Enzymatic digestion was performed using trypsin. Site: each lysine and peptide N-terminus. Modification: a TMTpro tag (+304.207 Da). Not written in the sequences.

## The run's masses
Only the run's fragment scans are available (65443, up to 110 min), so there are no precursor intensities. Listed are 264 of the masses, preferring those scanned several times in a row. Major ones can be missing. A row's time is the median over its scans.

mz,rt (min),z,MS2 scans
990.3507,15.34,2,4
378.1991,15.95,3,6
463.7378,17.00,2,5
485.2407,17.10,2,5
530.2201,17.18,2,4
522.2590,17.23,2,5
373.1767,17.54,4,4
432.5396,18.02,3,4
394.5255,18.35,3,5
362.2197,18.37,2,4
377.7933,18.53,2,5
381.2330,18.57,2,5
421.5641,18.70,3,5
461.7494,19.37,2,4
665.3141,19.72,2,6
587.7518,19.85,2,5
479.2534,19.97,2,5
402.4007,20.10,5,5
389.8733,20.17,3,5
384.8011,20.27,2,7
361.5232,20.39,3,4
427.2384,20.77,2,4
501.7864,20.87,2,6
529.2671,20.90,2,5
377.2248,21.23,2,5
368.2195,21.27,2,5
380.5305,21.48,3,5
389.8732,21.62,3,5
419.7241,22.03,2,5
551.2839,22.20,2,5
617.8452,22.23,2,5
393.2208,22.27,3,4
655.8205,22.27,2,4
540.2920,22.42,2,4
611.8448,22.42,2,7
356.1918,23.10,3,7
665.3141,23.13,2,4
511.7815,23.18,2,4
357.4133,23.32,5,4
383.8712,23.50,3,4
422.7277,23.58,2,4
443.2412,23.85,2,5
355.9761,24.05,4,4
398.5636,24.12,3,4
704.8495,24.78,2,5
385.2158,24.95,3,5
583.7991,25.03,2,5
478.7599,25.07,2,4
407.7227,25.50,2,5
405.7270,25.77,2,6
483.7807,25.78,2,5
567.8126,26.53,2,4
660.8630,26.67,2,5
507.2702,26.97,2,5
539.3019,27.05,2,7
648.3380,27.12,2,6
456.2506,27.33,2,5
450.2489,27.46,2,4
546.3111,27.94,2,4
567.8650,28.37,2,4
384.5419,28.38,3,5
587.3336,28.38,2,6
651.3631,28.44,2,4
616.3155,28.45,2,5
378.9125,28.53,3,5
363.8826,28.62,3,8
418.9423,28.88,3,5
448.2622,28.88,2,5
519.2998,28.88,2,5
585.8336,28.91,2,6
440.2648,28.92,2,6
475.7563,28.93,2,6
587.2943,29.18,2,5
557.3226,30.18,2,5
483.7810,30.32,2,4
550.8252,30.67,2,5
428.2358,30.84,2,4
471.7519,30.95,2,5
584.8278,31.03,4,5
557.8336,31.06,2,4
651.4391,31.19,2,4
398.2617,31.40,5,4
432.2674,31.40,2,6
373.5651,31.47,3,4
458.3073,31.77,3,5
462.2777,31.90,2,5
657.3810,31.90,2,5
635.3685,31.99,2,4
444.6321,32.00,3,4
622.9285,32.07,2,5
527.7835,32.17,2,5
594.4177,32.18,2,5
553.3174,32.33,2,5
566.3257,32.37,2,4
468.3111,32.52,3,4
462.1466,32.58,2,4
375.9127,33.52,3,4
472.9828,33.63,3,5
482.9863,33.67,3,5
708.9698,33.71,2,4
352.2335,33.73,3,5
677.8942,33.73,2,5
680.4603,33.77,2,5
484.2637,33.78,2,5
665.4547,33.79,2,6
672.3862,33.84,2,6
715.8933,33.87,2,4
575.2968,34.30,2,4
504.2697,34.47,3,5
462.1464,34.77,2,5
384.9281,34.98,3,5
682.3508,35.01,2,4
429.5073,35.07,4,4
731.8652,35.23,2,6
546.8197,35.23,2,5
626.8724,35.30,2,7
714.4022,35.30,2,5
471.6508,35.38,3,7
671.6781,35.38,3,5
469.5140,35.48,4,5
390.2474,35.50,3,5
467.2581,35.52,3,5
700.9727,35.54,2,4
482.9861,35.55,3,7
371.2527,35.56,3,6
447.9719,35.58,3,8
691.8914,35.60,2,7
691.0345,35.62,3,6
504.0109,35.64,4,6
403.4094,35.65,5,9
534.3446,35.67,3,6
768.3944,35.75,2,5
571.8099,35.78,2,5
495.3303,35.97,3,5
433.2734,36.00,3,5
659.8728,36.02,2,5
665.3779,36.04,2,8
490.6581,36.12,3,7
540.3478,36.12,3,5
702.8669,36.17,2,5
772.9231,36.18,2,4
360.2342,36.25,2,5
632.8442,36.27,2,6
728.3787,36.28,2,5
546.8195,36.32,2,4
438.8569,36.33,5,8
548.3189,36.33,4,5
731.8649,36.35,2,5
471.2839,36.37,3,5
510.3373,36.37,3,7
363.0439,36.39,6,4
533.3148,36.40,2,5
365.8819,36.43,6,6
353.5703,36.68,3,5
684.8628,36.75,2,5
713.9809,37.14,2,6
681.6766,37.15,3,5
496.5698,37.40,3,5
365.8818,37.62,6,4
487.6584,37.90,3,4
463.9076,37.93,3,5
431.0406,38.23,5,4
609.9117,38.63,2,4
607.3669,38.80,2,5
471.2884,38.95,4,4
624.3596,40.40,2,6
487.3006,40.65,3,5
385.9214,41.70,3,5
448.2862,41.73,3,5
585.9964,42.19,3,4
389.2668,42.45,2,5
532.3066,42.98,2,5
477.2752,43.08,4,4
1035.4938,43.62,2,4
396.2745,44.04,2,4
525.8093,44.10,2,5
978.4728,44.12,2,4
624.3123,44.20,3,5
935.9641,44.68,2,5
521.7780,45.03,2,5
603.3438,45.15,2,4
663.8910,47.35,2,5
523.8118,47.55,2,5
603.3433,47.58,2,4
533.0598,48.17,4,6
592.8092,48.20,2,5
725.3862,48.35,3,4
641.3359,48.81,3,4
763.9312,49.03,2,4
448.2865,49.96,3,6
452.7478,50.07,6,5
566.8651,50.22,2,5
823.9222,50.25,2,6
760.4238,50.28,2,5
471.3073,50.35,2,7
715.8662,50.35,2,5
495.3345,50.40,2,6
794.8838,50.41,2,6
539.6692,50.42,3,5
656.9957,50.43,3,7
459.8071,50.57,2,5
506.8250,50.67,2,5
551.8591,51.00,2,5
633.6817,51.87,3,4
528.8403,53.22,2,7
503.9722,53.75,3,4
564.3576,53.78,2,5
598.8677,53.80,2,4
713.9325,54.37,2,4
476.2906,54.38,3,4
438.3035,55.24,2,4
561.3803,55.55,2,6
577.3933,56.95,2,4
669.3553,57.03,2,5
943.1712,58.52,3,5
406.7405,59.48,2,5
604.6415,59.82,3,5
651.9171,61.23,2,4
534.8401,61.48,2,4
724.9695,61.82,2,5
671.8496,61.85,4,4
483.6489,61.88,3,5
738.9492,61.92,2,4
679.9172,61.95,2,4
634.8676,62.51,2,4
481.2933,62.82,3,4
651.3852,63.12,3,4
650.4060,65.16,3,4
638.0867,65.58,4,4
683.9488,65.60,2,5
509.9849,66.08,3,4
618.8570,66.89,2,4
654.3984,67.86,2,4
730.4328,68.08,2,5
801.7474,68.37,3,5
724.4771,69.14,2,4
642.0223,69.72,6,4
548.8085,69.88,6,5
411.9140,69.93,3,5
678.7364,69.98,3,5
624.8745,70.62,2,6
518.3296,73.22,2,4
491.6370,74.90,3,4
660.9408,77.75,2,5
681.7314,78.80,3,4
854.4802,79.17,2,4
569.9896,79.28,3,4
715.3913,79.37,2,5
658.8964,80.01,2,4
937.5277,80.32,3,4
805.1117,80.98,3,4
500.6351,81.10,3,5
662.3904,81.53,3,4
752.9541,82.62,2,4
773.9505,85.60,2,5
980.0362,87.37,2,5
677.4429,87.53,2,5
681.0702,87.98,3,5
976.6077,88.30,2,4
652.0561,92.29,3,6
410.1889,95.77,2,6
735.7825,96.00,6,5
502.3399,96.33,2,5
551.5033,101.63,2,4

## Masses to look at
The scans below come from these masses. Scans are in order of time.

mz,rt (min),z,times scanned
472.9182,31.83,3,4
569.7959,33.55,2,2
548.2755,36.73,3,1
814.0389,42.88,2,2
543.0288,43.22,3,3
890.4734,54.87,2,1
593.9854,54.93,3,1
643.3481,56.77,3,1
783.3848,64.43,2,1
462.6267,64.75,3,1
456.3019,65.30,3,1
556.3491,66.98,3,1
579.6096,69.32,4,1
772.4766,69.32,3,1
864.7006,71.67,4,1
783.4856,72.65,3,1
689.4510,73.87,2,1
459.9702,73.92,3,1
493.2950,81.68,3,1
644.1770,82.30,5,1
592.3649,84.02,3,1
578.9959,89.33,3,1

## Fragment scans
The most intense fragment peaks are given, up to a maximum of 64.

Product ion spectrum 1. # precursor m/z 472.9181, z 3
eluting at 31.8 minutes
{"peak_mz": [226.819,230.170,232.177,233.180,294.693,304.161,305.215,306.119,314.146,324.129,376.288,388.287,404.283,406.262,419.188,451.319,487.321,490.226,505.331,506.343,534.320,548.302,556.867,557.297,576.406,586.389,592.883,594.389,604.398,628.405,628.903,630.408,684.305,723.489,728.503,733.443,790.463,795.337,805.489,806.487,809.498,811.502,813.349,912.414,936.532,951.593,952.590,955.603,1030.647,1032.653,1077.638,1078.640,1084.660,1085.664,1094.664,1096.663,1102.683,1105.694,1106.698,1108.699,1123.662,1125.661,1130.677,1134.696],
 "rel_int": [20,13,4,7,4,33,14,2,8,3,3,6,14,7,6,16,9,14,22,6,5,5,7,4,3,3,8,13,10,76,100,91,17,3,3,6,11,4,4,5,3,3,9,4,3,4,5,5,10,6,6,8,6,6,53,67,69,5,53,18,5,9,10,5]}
Ions assigned: 304.161 y2 +ER; 419.188 y3 +D; 490.226 y4 +A; 314.146 y5++ +H; 684.305 y6 +G; 813.349 y7 +E; 912.414 y8 +V; 404.283 b1 +V; 505.331 b2 +T; 604.398 b3 +V; 733.443 b4 +E; 790.463 b5 +G; 557.297 b8++ +HAD; 795.337 y7-H2O; 487.321 b2-H2O; 586.389 b3-H2O; 376.288 a1; 576.406 a3; 305.215 whole tag
Interpretation: VTVEGHADER (confidence 99%)

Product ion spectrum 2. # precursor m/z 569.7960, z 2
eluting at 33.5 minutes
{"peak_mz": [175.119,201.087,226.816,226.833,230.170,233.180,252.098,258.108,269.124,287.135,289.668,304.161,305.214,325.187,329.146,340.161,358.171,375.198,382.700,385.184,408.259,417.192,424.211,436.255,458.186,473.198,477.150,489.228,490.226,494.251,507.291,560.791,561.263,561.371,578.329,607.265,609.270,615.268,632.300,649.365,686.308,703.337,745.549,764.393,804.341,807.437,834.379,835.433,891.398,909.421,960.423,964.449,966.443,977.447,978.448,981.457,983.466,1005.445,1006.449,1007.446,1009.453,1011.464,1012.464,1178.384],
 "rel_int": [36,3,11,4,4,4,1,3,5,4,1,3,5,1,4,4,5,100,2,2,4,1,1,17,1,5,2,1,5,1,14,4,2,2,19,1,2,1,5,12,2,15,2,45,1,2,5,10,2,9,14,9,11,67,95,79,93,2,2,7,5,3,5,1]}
Ions assigned: 175.119 y1 +R; 304.161 y2 +E; 375.198 y3 +A; 490.226 y4 +D; 561.263 y5 +A; 632.300 y6 +A; 703.337 y7 +A; 436.255 b1 +M; 507.291 b2 +A; 578.329 b3 +A; 649.365 b4 +A; 764.393 b5 +D; 835.433 b6 +A; 287.135 y2-NH3; 358.171 y3-NH3; 473.198 y4-NH3; 615.268 y6-NH3; 686.308 y7-NH3; 408.259 a1; 807.437 a6; 560.791 p-H2O++; 258.108 AAD internal; 329.146 AAAD internal; 305.214 whole tag
Interpretation: MAAADAER (confidence 99%)

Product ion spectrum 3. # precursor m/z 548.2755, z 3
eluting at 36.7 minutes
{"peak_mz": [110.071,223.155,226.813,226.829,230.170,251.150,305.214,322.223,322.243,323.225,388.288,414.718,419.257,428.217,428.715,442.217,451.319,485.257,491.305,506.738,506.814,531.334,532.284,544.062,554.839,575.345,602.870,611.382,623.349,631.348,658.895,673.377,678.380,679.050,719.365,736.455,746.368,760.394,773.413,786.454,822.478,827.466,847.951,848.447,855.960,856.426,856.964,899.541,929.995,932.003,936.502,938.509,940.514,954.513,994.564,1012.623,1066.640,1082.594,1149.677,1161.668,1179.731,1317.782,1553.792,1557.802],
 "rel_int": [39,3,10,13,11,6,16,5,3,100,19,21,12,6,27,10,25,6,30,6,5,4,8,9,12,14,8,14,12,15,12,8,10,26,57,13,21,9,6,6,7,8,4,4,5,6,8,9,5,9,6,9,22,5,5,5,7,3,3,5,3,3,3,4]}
Ions assigned: 532.284 y5; 760.394 y7 +EV; 746.368 b3 +YYD; 442.217 b4++ +H; 506.738 b5++ +E; 110.071 Imm-H; 305.214 whole tag
Interpretation: YYDHEVQGATR (confidence 90%)

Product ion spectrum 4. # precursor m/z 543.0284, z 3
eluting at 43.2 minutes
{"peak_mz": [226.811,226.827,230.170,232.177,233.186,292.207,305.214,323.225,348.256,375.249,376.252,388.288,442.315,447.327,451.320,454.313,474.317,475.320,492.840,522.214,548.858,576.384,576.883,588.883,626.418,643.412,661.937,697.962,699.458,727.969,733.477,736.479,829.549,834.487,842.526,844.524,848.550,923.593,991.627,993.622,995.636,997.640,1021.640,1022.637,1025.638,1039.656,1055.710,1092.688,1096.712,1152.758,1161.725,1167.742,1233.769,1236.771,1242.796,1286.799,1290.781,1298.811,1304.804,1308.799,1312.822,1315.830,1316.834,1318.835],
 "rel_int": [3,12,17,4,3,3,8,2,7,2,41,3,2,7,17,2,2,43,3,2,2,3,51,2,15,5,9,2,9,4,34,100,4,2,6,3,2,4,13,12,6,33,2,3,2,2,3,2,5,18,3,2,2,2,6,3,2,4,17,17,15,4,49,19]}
Ions assigned: 451.320 y1 +K; 442.315 y2++ +K; 492.840 y3++ +T; 1055.710 y4 +A; 1152.758 y5 +P; 576.883 y5++; 626.418 y6++ +V; 376.252 b1 +A; 475.320 b2 +V; 643.412 b4 +PA; 588.883 b6++ +TK; 348.256 a1; 447.327 a2; 305.214 whole tag
Interpretation: AVPATKK (confidence 99%)

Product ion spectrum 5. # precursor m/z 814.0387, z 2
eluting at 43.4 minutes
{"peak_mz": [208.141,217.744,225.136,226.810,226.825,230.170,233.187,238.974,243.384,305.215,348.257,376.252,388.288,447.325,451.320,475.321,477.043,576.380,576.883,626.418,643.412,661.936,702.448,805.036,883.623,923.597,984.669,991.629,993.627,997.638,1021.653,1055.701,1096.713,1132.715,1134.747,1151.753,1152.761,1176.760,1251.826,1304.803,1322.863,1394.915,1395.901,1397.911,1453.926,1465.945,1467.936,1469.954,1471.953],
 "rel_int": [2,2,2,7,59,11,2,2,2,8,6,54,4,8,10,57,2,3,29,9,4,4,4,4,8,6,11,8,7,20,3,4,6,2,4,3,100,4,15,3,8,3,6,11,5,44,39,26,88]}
Same neutral mass as scan 4, at another charge and at about the same time. Shared peaks include scan 4's b1, b2, b4, y1, y4, y5, y5++ and y6++.
Ions assigned: 451.320 y1 +K; 883.623 y2 +K; 984.669 y3 +T; 1055.701 y4 +A; 1152.761 y5 +P; 576.883 y5++; 1251.826 y6 +V; 626.418 y6++; 376.252 b1 +A; 475.321 b2 +V; 643.412 b4 +PA; 1176.760 b6 +TK; 1134.747 y5-H2O; 348.257 a1; 447.325 a2; 805.036 p-H2O++; 702.448 PATK internal; 305.215 whole tag
Interpretation: AVPATKK (confidence 99%)

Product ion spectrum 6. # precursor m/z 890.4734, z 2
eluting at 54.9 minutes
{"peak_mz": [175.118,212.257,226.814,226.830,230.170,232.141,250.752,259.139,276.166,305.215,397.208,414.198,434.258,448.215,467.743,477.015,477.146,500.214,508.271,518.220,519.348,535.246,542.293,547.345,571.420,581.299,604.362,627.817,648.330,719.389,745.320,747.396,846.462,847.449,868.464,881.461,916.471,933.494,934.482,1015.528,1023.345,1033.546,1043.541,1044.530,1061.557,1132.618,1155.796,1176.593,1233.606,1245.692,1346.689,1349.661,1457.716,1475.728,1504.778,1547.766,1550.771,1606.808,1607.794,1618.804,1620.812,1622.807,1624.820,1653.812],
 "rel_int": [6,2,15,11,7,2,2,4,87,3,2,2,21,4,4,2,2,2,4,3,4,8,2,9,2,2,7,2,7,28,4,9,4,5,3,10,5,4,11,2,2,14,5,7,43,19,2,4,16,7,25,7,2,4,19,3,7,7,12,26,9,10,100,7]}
Ions assigned: 175.118 y1 +R; 276.166 y2 +T; 448.215 y4 +GD; 535.246 y5 +S; 648.330 y6 +I; 747.396 y7 +V; 846.462 y8 +V; 933.494 y9 +S; 1061.557 y10 +Q; 1176.593 y11 +D; 1233.606 y12 +G; 1346.689 y13 +L; 434.258 b1 +E; 547.345 b2 +L; 604.362 b3 +G; 719.389 b4 +D; 847.449 b5 +Q; 934.482 b6 +S; 1033.546 b7 +V; 1132.618 b8 +V; 1245.692 b9 +I; 1504.778 b12 +SGD; 259.139 y2-NH3; 518.220 y5-NH3; 1043.541 y10-H2O; 1044.530 y10-NH3; 916.471 b6-H2O; 1015.528 b7-H2O; 519.348 a2; 881.461 p-H2O++; 414.198 LGDQ internal; 305.215 whole tag
Interpretation: ELGDQSVVISGDTR (confidence 99%)

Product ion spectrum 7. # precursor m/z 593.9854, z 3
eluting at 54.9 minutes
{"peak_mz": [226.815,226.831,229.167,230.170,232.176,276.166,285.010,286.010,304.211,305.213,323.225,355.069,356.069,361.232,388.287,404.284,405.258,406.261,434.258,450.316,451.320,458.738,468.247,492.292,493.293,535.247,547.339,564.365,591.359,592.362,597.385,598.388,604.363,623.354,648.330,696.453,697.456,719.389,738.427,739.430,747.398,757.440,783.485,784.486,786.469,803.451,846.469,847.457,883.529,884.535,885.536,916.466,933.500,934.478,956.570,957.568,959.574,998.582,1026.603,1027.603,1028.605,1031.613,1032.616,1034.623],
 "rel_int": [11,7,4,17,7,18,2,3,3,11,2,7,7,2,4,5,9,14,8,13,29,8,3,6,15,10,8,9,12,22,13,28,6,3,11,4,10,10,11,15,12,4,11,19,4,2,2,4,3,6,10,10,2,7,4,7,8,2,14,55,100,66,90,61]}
The same neutral mass as scan 6, in a different charge state and at about the same time. Shared peaks include scan 6's b5, b6, y2, y5, y6, y7, y8 and y9.
Ions assigned: 276.166 y2 +TR; 535.247 y5 +SGD; 648.330 y6 +I; 747.398 y7 +V; 846.469 y8 +V; 933.500 y9 +S; 434.258 b1 +E; 547.339 b2 +L; 604.363 b3 +G; 719.389 b4 +D; 847.457 b5 +Q; 934.478 b6 +S; 458.738 y9-NH3++; 916.466 b6-H2O; 406.261 a1; 305.213 whole tag
Interpretation: ELGDQSVVISGDTR (confidence 90%)

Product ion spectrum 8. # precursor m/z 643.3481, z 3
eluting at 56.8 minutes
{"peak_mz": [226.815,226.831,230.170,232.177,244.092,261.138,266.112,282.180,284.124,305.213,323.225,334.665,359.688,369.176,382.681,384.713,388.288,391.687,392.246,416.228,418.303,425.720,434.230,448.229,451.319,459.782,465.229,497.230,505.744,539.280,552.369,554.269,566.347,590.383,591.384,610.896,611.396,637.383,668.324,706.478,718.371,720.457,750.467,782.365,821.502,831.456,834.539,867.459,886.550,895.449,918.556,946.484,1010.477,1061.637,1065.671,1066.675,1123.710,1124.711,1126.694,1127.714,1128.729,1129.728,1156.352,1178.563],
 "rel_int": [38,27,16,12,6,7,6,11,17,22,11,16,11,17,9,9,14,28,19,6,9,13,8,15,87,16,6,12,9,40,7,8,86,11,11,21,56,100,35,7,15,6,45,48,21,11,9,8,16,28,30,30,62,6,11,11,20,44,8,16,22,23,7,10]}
Ions assigned: 451.319 y1 +K; 566.347 y2 +D; 637.383 y3 +A; 750.467 y4 +L; 821.502 y5 +A; 918.556 y6 +P; 459.782 y6++; 392.246 b1 +S; 539.280 b2 +M[Oxidation]; 668.324 b3 +E; 782.365 b4 +N; 895.449 b5 +I; 1010.477 b6 +D; 1178.563 b8 +PA; 718.371 b4-CH4SO; 831.456 b5-CH4SO; 946.484 b6-CH4SO; 867.459 a5; 244.092 EN internal; 282.180 PAL internal; 284.124 DPA internal; 305.213 whole tag
Interpretation: SM[Oxidation]ENIDPALADK (confidence 99%)

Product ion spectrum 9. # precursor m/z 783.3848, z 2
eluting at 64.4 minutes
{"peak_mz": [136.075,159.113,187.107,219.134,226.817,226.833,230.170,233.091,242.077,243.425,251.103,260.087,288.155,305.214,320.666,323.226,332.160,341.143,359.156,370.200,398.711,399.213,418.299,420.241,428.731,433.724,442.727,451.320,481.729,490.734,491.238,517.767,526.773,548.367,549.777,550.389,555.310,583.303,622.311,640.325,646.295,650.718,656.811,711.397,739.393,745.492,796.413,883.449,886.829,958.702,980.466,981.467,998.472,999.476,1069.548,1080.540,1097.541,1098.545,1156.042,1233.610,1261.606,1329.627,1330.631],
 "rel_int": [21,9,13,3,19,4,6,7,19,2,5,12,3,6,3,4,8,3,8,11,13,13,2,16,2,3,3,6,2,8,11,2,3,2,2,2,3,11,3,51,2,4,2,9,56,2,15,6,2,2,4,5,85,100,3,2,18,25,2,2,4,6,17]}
Ions assigned: 219.134 y2 +VT; 420.241 b1 +D; 583.303 b2 +Y; 640.325 b3 +G; 739.393 b4 +V; 796.413 b5 +G; 883.449 b6 +S; 998.472 b7 +D; 1097.541 b8 +V; 288.155 y3-H2O; 622.311 b3-H2O; 980.466 b7-H2O; 1329.627 b10-H2O; 555.310 a2; 711.397 a4; 1069.548 a8; 159.113 SV-CO internal; 187.107 SV internal; 233.091 YS-H2O internal; 242.077 GSD-H2O internal; 251.103 YS internal; 260.087 GSD internal; 359.156 VGSD internal; 136.075 Imm-Y; 305.214 whole tag; 981.467 b7-H2O M+1; 999.476 b7 M+1
Interpretation: DYGVGSDVYSVT (confidence 99%)

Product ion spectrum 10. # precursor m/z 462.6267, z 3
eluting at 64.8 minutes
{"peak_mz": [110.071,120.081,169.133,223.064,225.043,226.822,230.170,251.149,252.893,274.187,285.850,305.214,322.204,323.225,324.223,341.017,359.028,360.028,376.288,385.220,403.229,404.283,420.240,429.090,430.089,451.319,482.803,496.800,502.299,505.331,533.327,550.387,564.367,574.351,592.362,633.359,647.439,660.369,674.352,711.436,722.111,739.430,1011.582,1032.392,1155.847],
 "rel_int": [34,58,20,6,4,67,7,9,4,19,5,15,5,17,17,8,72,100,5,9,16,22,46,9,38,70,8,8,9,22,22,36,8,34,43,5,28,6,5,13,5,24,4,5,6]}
Ions assigned: 451.319 y1 +K; 550.387 y2 +V; 647.439 y3 +P; 324.223 y3++; 404.283 b1 +V; 505.331 b2 +T; 592.362 b3 +S; 739.430 b4 +F; 574.351 b3-H2O; 376.288 a1; 564.367 a3; 711.436 a4; 120.081 Imm-F; 305.214 whole tag
Interpretation: VTSFPVK (confidence 99%)

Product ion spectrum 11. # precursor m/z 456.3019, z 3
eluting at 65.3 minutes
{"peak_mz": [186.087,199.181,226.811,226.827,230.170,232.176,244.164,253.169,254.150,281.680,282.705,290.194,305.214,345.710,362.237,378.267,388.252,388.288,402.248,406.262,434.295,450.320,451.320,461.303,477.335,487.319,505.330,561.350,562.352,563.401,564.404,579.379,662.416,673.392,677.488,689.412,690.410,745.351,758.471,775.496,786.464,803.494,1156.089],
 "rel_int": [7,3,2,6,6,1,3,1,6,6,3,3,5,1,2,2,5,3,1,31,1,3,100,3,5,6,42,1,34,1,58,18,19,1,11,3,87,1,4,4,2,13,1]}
Ions assigned: 451.320 y1 +K; 564.404 y2 +L; 282.705 y2++; 677.488 y3 +L; 406.262 b1 +T; 505.330 b2 +V; 562.352 b3 +G; 690.410 b4 +Q; 803.494 b5 +L; 434.295 y1-NH3; 487.319 b2-H2O; 786.464 b5-NH3; 378.267 a1; 477.335 a2; 662.416 a4; 775.496 a5; 186.087 GQ internal; 305.214 whole tag
Interpretation: TVGQLLK (confidence 60%); else TVGQLIK (confidence 35%)
These differ only by I and L, which have the same mass.

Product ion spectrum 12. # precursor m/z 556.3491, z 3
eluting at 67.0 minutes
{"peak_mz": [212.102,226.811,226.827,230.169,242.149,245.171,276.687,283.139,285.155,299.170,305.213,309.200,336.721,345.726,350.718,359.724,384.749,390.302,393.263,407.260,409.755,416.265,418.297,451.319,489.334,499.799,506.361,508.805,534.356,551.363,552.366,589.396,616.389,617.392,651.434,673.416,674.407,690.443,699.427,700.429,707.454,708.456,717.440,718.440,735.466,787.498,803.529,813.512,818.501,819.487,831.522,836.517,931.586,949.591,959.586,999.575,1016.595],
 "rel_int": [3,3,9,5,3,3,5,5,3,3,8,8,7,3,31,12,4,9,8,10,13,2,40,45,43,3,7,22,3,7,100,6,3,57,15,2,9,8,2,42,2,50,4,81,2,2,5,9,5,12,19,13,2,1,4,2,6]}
Ions assigned: 451.319 y1 +K; 552.366 y2 +T; 276.687 y2++; 651.434 y3 +V; 708.456 y4 +G; 836.517 y5 +Q; 949.591 y6 +L; 418.297 b1 +I; 489.334 b2 +A; 617.392 b3 +Q; 718.440 b4 +T; 831.522 b5 +L; 959.586 b6 +Q; 1016.595 b7 +G; 534.356 y2-H2O; 690.443 y4-H2O; 345.726 y4-H2O++; 818.501 y5-H2O; 819.487 y5-NH3; 409.755 y5-H2O++; 931.586 y6-H2O; 700.429 b4-H2O; 813.512 b5-H2O; 999.575 b7-NH3; 390.302 a1; 589.396 a3; 803.529 a5; 242.149 LQ internal; 285.155 QGV internal; 299.170 LQG internal; 305.213 whole tag
Interpretation: IAQTLQGVTK (confidence 60%); else LAQTLQGVTK (confidence 35%)
These differ only by I and L, which have the same mass.

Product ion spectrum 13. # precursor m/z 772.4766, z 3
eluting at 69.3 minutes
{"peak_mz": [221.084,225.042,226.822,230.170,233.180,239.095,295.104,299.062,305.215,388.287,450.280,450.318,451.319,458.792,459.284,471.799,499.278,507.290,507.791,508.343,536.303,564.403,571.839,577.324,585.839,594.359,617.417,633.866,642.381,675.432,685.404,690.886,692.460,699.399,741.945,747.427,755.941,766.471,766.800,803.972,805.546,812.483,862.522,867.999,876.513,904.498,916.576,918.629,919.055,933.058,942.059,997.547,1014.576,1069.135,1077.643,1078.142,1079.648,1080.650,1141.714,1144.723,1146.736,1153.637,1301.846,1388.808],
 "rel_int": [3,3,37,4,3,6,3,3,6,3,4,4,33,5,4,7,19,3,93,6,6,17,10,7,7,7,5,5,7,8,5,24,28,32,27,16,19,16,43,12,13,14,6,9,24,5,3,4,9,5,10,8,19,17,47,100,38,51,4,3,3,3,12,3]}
Ions assigned: 451.319 y1 +K; 564.403 y2 +I; 692.460 y3 +Q; 805.546 y4 +I; 918.629 y5 +L; 1301.846 y9; 617.417 b2 +RR; 450.280 b5++ +PAN; 1014.576 b6 +D; 507.791 b6++; 536.303 b7++ +G; 585.839 b8++ +V; 642.381 b9++ +I; 699.399 b10++ +N; 755.941 b11++ +L; 812.483 b12++ +I; 876.513 b13++ +Q; 933.058 b14++ +I; 675.432 y3-NH3; 919.055 y14-H2O++; 997.547 b6-NH3; 499.278 b6-NH3++; 1153.637 b8-NH3; 577.324 b8-NH3++; 633.866 b9-NH3++; 690.886 b10-NH3++; 747.427 b11-NH3++; 803.972 b12-NH3++; 867.999 b13-NH3++; 766.471 p-H2O+++; 766.800 p-NH3+++; 305.215 whole tag
Interpretation: RRPANDGVINLIQIK (confidence 99%)

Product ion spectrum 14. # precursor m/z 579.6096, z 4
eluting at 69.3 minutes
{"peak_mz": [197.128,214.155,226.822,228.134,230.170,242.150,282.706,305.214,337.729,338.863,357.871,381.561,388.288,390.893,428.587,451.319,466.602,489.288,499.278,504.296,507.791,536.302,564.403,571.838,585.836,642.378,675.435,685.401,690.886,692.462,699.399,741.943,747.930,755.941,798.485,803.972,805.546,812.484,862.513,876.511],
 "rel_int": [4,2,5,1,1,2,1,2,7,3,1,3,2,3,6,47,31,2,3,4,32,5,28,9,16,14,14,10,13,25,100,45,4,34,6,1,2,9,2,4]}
The same neutral mass as scan 13, at another charge and at about the same time. The peaks in common include scan 13's b10++, b11++, b12++, b13++, y1, y2, y3 and y4.
Ions assigned: 451.319 y1 +K; 564.403 y2 +I; 282.706 y2++; 692.462 y3 +Q; 805.546 y4 +I; 507.791 b6++; 338.863 b6+++; 536.302 b7++ +G; 357.871 b7+++; 585.836 b8++ +V; 390.893 b8+++; 642.378 b9++ +I; 428.587 b9+++; 699.399 b10++ +N; 466.602 b10+++; 755.941 b11++ +L; 504.296 b11+++; 812.484 b12++ +I; 876.511 b13++ +Q; 675.435 y3-NH3; 499.278 b6-NH3++; 690.886 b10-NH3++; 803.972 b12-NH3++; 214.155 IQ-CO internal; 228.134 IN internal; 242.150 IQ internal; 305.214 whole tag
Interpretation: RRPANDGVINLIQIK (confidence 99%)

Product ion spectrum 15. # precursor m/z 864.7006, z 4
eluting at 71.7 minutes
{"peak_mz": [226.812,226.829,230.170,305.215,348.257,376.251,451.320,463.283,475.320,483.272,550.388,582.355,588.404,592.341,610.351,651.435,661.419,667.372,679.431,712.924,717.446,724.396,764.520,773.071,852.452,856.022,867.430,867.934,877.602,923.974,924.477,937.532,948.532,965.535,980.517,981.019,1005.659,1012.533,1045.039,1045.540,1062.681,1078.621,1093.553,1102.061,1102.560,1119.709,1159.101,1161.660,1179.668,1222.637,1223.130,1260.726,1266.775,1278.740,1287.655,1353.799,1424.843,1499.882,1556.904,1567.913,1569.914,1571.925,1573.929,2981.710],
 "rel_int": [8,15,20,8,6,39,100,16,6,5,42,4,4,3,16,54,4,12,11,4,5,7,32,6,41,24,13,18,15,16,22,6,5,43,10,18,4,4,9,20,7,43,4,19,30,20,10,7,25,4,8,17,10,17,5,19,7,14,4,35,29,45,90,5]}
Ions assigned: 451.320 y1 +K; 550.388 y2 +V; 679.431 y3 +E; 1012.533 y6 +EGM[Oxidation]; 376.251 b1 +A; 475.320 b2 +V; 588.404 b3 +I; 717.446 b4 +E; 867.430 b13++; 923.974 b14++ +L; 980.517 b15++ +L; 1045.039 b16++ +E; 1102.061 b17++ +N; 1222.637 b19++ +LQ; 661.419 y3-H2O; 948.532 y6-CH4SO; 1093.553 b17-NH3++; 348.257 a1; 305.215 whole tag; 867.934 b13++ M+1; 924.477 b14++ M+1; 981.019 b15++ M+1; 1045.540 b16++ M+1; 1102.560 b17++ M+1; 1223.130 b19++ M+1
Interpretation: AVIESENSAERDQLLENLQEGM[Oxidation]EVK (confidence 99%)
Probable co-eluting peptide: ASFGGQIITVK, charge 2, m/z 865.03; its peaks: 463.283 b2; 610.351 b3; 651.435 y3; 667.372 b4; 724.396 b5; 764.520 y4; 852.452 b6; 877.602 y5; 965.535 b7; 1005.659 y6; 1062.681 y7; 1078.621 b8; 1119.709 y8; 1179.668 b9; 1266.775 y9; 1278.740 b10; 1353.799 y10

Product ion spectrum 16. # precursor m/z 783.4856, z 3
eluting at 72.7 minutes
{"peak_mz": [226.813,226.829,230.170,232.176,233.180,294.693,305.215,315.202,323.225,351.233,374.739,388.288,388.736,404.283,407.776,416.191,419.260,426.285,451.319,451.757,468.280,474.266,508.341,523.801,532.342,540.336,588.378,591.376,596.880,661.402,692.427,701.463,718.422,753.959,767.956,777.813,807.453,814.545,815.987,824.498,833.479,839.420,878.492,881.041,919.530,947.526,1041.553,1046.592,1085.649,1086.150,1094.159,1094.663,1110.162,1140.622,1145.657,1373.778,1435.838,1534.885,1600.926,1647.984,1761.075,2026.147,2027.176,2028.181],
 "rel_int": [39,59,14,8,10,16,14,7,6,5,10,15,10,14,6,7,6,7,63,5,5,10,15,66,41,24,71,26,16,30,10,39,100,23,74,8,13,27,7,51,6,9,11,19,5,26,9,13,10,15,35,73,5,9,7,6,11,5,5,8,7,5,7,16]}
Ions assigned: 451.319 y1 +K; 588.378 y2 +H; 294.693 y2++; 701.463 y3 +L; 351.233 y3++; 814.545 y4 +I; 407.776 y4++; 419.260 b1 +N; 532.342 b2 +I; 305.215 whole tag
Interpretation: NIPEAN[Deamidated]RKILHK picked at isotope +2 (confidence 85%); else none of these (confidence 15%)

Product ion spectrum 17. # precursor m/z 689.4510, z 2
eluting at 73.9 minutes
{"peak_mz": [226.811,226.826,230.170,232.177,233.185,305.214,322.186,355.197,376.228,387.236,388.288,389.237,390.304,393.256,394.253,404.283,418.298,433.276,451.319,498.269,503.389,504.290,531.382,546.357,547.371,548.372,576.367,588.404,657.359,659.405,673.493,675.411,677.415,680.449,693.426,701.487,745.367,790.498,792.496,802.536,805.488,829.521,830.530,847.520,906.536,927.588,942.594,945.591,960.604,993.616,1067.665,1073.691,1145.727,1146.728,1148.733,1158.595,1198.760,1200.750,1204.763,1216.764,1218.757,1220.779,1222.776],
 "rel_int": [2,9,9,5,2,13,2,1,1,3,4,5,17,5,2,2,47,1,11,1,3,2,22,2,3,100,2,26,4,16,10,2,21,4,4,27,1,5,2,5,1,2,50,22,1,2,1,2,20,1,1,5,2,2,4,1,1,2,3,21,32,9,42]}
Ions assigned: 451.319 y1 +K; 548.372 y2 +P; 677.415 y3 +E; 790.498 y4 +I; 847.520 y5 +G; 960.604 y6 +L; 418.298 b1 +L; 531.382 b2 +L; 588.404 b3 +G; 701.487 b4 +I; 830.530 b5 +E; 927.588 b6 +P; 659.405 y3-H2O; 387.236 y4-NH3++; 942.594 y6-H2O; 390.304 a1; 503.389 a2; 673.493 a4; 802.536 a5; 680.449 p-H2O++; 305.214 whole tag
Interpretation: LLGIEPK (confidence 99%)

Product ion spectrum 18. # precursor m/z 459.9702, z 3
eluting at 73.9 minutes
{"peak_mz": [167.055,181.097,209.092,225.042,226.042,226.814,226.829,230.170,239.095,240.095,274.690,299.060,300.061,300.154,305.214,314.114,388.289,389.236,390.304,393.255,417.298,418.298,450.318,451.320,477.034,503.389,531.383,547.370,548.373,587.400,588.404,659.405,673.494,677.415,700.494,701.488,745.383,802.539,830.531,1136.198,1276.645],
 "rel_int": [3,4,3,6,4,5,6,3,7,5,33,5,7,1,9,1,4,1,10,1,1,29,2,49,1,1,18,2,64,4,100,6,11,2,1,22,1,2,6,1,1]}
Same neutral mass as scan 17, in a different charge state and at about the same time. The peaks in common include scan 17's b1, b2, b3, b4, b5, y1, y2 and y3.
Ions assigned: 451.320 y1 +K; 548.373 y2 +P; 274.690 y2++; 677.415 y3 +E; 418.298 b1 +L; 531.383 b2 +L; 588.404 b3 +G; 701.488 b4 +I; 830.531 b5 +E; 659.405 y3-H2O; 390.304 a1; 503.389 a2; 673.494 a4; 802.539 a5; 300.154 GIE internal; 305.214 whole tag
Interpretation: LLGIEPK (confidence 98%)

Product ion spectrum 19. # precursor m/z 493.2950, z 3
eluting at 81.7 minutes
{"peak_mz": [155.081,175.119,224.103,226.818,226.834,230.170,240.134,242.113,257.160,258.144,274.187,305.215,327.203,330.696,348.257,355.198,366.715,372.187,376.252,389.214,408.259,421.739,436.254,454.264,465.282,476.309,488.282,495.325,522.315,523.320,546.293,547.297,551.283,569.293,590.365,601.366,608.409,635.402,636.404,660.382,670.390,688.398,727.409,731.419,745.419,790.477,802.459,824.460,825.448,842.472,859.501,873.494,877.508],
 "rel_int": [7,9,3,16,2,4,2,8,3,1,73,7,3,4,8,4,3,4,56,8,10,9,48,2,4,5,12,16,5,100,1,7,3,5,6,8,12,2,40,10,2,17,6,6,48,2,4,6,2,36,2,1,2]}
Ions assigned: 175.119 y1 +R; 274.187 y2 +V; 389.214 y3 +D; 488.282 y4 +V; 601.366 y5 +L; 688.398 y6 +S; 745.419 y7 +G; 842.472 y8 +P; 421.739 y8++; 376.252 b1 +A; 523.320 b2 +F; 636.404 b3 +L; 790.477 b5 +PG; 877.508 b6 +S; 257.160 y2-NH3; 372.187 y3-NH3; 670.390 y6-H2O; 727.409 y7-H2O; 824.460 y8-H2O; 825.448 y8-NH3; 859.501 b6-H2O; 348.257 a1; 495.325 a2; 608.409 a3; 155.081 PG internal; 224.103 PGS-H2O internal; 240.134 GSL-H2O internal; 242.113 PGS internal; 258.144 GSL internal; 355.198 LPGS internal; 454.264 PGSLV internal; 569.293 PGSLVD internal; 305.215 whole tag
Interpretation: AFLPGSLVDVR (confidence 99%)

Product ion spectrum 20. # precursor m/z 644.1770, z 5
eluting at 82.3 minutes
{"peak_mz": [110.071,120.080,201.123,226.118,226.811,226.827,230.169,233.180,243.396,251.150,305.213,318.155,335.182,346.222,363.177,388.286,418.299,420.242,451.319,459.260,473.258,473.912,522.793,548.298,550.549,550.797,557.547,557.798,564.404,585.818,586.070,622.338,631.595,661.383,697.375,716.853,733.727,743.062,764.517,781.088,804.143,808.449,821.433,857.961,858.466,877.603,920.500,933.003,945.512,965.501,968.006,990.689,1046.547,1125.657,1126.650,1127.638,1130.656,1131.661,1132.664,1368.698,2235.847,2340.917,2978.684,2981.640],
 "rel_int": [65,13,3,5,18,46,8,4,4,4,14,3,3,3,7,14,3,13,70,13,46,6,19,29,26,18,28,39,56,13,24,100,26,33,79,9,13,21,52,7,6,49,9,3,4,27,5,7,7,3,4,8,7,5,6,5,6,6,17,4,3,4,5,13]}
Ions assigned: 451.319 y1 +K; 564.404 y2 +L; 764.517 y4 +SL; 877.603 y5 +L; 990.689 y6 +L; 420.242 b1 +D; 548.298 b2 +Q; 661.383 b3 +I; 808.449 b4 +F; 945.512 b5 +H; 473.258 b5++; 522.793 b6++ +V; 716.853 b10++; 933.003 b11++ +K; 622.338 b11+++; 697.375 b13+++ +PQ; 743.062 b14+++ +H; 585.818 b8-H2O++; 201.123 LS internal; 226.118 PQ internal; 251.150 HL internal; 363.177 PQH internal; 110.071 Imm-H; 120.080 Imm-F; 305.213 whole tag
Interpretation: DQIFHVGSDEKPQHLLSLLK (confidence 99%)

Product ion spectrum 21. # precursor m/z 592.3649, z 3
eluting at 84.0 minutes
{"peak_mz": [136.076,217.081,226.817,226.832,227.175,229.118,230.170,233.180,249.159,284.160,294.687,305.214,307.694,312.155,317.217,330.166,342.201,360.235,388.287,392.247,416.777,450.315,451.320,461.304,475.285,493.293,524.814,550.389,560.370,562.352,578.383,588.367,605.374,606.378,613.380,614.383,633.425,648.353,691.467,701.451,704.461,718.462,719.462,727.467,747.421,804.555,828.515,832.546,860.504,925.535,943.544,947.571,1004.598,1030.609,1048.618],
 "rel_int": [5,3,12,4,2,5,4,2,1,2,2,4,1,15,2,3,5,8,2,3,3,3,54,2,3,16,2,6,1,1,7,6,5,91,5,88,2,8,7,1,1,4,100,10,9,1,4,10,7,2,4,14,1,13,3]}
Ions assigned: 451.320 y1 +K; 614.383 y2 +Y; 307.694 y2++; 727.467 y3 +L; 828.515 y4 +T; 943.544 y5 +D; 392.247 b1 +S; 493.293 b2 +T; 606.378 b3 +L; 719.462 b4 +I; 832.546 b5 +I; 947.571 b6 +D; 1048.618 b7 +T; 925.535 y5-H2O; 475.285 b2-H2O; 588.367 b3-H2O; 701.451 b4-H2O; 1030.609 b7-H2O; 578.383 a3; 691.467 a4; 804.555 a5; 217.081 DT internal; 227.175 LI internal; 229.118 ID internal; 312.155 IDT-H2O internal; 330.166 IDT internal; 342.201 IID internal; 136.076 Imm-Y; 305.214 whole tag
Interpretation: STLIIDTLYK (confidence 99%)

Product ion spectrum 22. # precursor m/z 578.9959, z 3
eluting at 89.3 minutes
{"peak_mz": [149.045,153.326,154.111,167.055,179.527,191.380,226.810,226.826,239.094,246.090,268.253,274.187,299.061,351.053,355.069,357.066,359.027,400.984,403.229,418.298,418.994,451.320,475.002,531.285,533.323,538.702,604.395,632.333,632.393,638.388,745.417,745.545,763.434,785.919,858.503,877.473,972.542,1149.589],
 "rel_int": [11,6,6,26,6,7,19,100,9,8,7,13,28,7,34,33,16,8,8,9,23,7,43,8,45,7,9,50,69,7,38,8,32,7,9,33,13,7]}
Ions assigned: 274.187 y2 +VR; 403.229 y3 +E; 531.285 y4 +Q; 632.333 y5 +T; 745.417 y6 +L; 858.503 y7 +L; 972.542 y8 +N; 418.298 b1 +I; 533.323 b2 +D; 632.393 b3 +V; 763.434 b4 +M; 877.473 b5 +N; 604.395 a3; 246.090 MN internal
Interpretation: IDVMNLLTQEVR (confidence 99%)

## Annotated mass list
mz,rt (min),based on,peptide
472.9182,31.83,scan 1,VTVEGHADER
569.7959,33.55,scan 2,MAAADAER
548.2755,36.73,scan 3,YYDHEVQGATR
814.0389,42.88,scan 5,AVPATKK
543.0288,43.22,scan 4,AVPATKK
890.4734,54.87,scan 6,ELGDQSVVISGDTR
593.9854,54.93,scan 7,ELGDQSVVISGDTR
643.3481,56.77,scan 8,SM[Oxidation]ENIDPALADK
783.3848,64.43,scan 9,DYGVGSDVYSVT
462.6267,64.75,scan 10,VTSFPVK
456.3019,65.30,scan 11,TVGQLLK (I or L uncertain)
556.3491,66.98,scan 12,IAQTLQGVTK (I or L uncertain)
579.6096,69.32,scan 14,RRPANDGVINLIQIK
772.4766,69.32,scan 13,RRPANDGVINLIQIK
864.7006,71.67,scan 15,AVIESENSAERDQLLENLQEGM[Oxidation]EVK
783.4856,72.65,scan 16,NIPEAN[Deamidated]RKILHK picked at isotope +2
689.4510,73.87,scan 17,LLGIEPK
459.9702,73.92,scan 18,LLGIEPK
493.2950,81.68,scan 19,AFLPGSLVDVR
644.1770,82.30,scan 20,DQIFHVGSDEKPQHLLSLLK
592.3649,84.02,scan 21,STLIIDTLYK
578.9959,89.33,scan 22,IDVMNLLTQEVR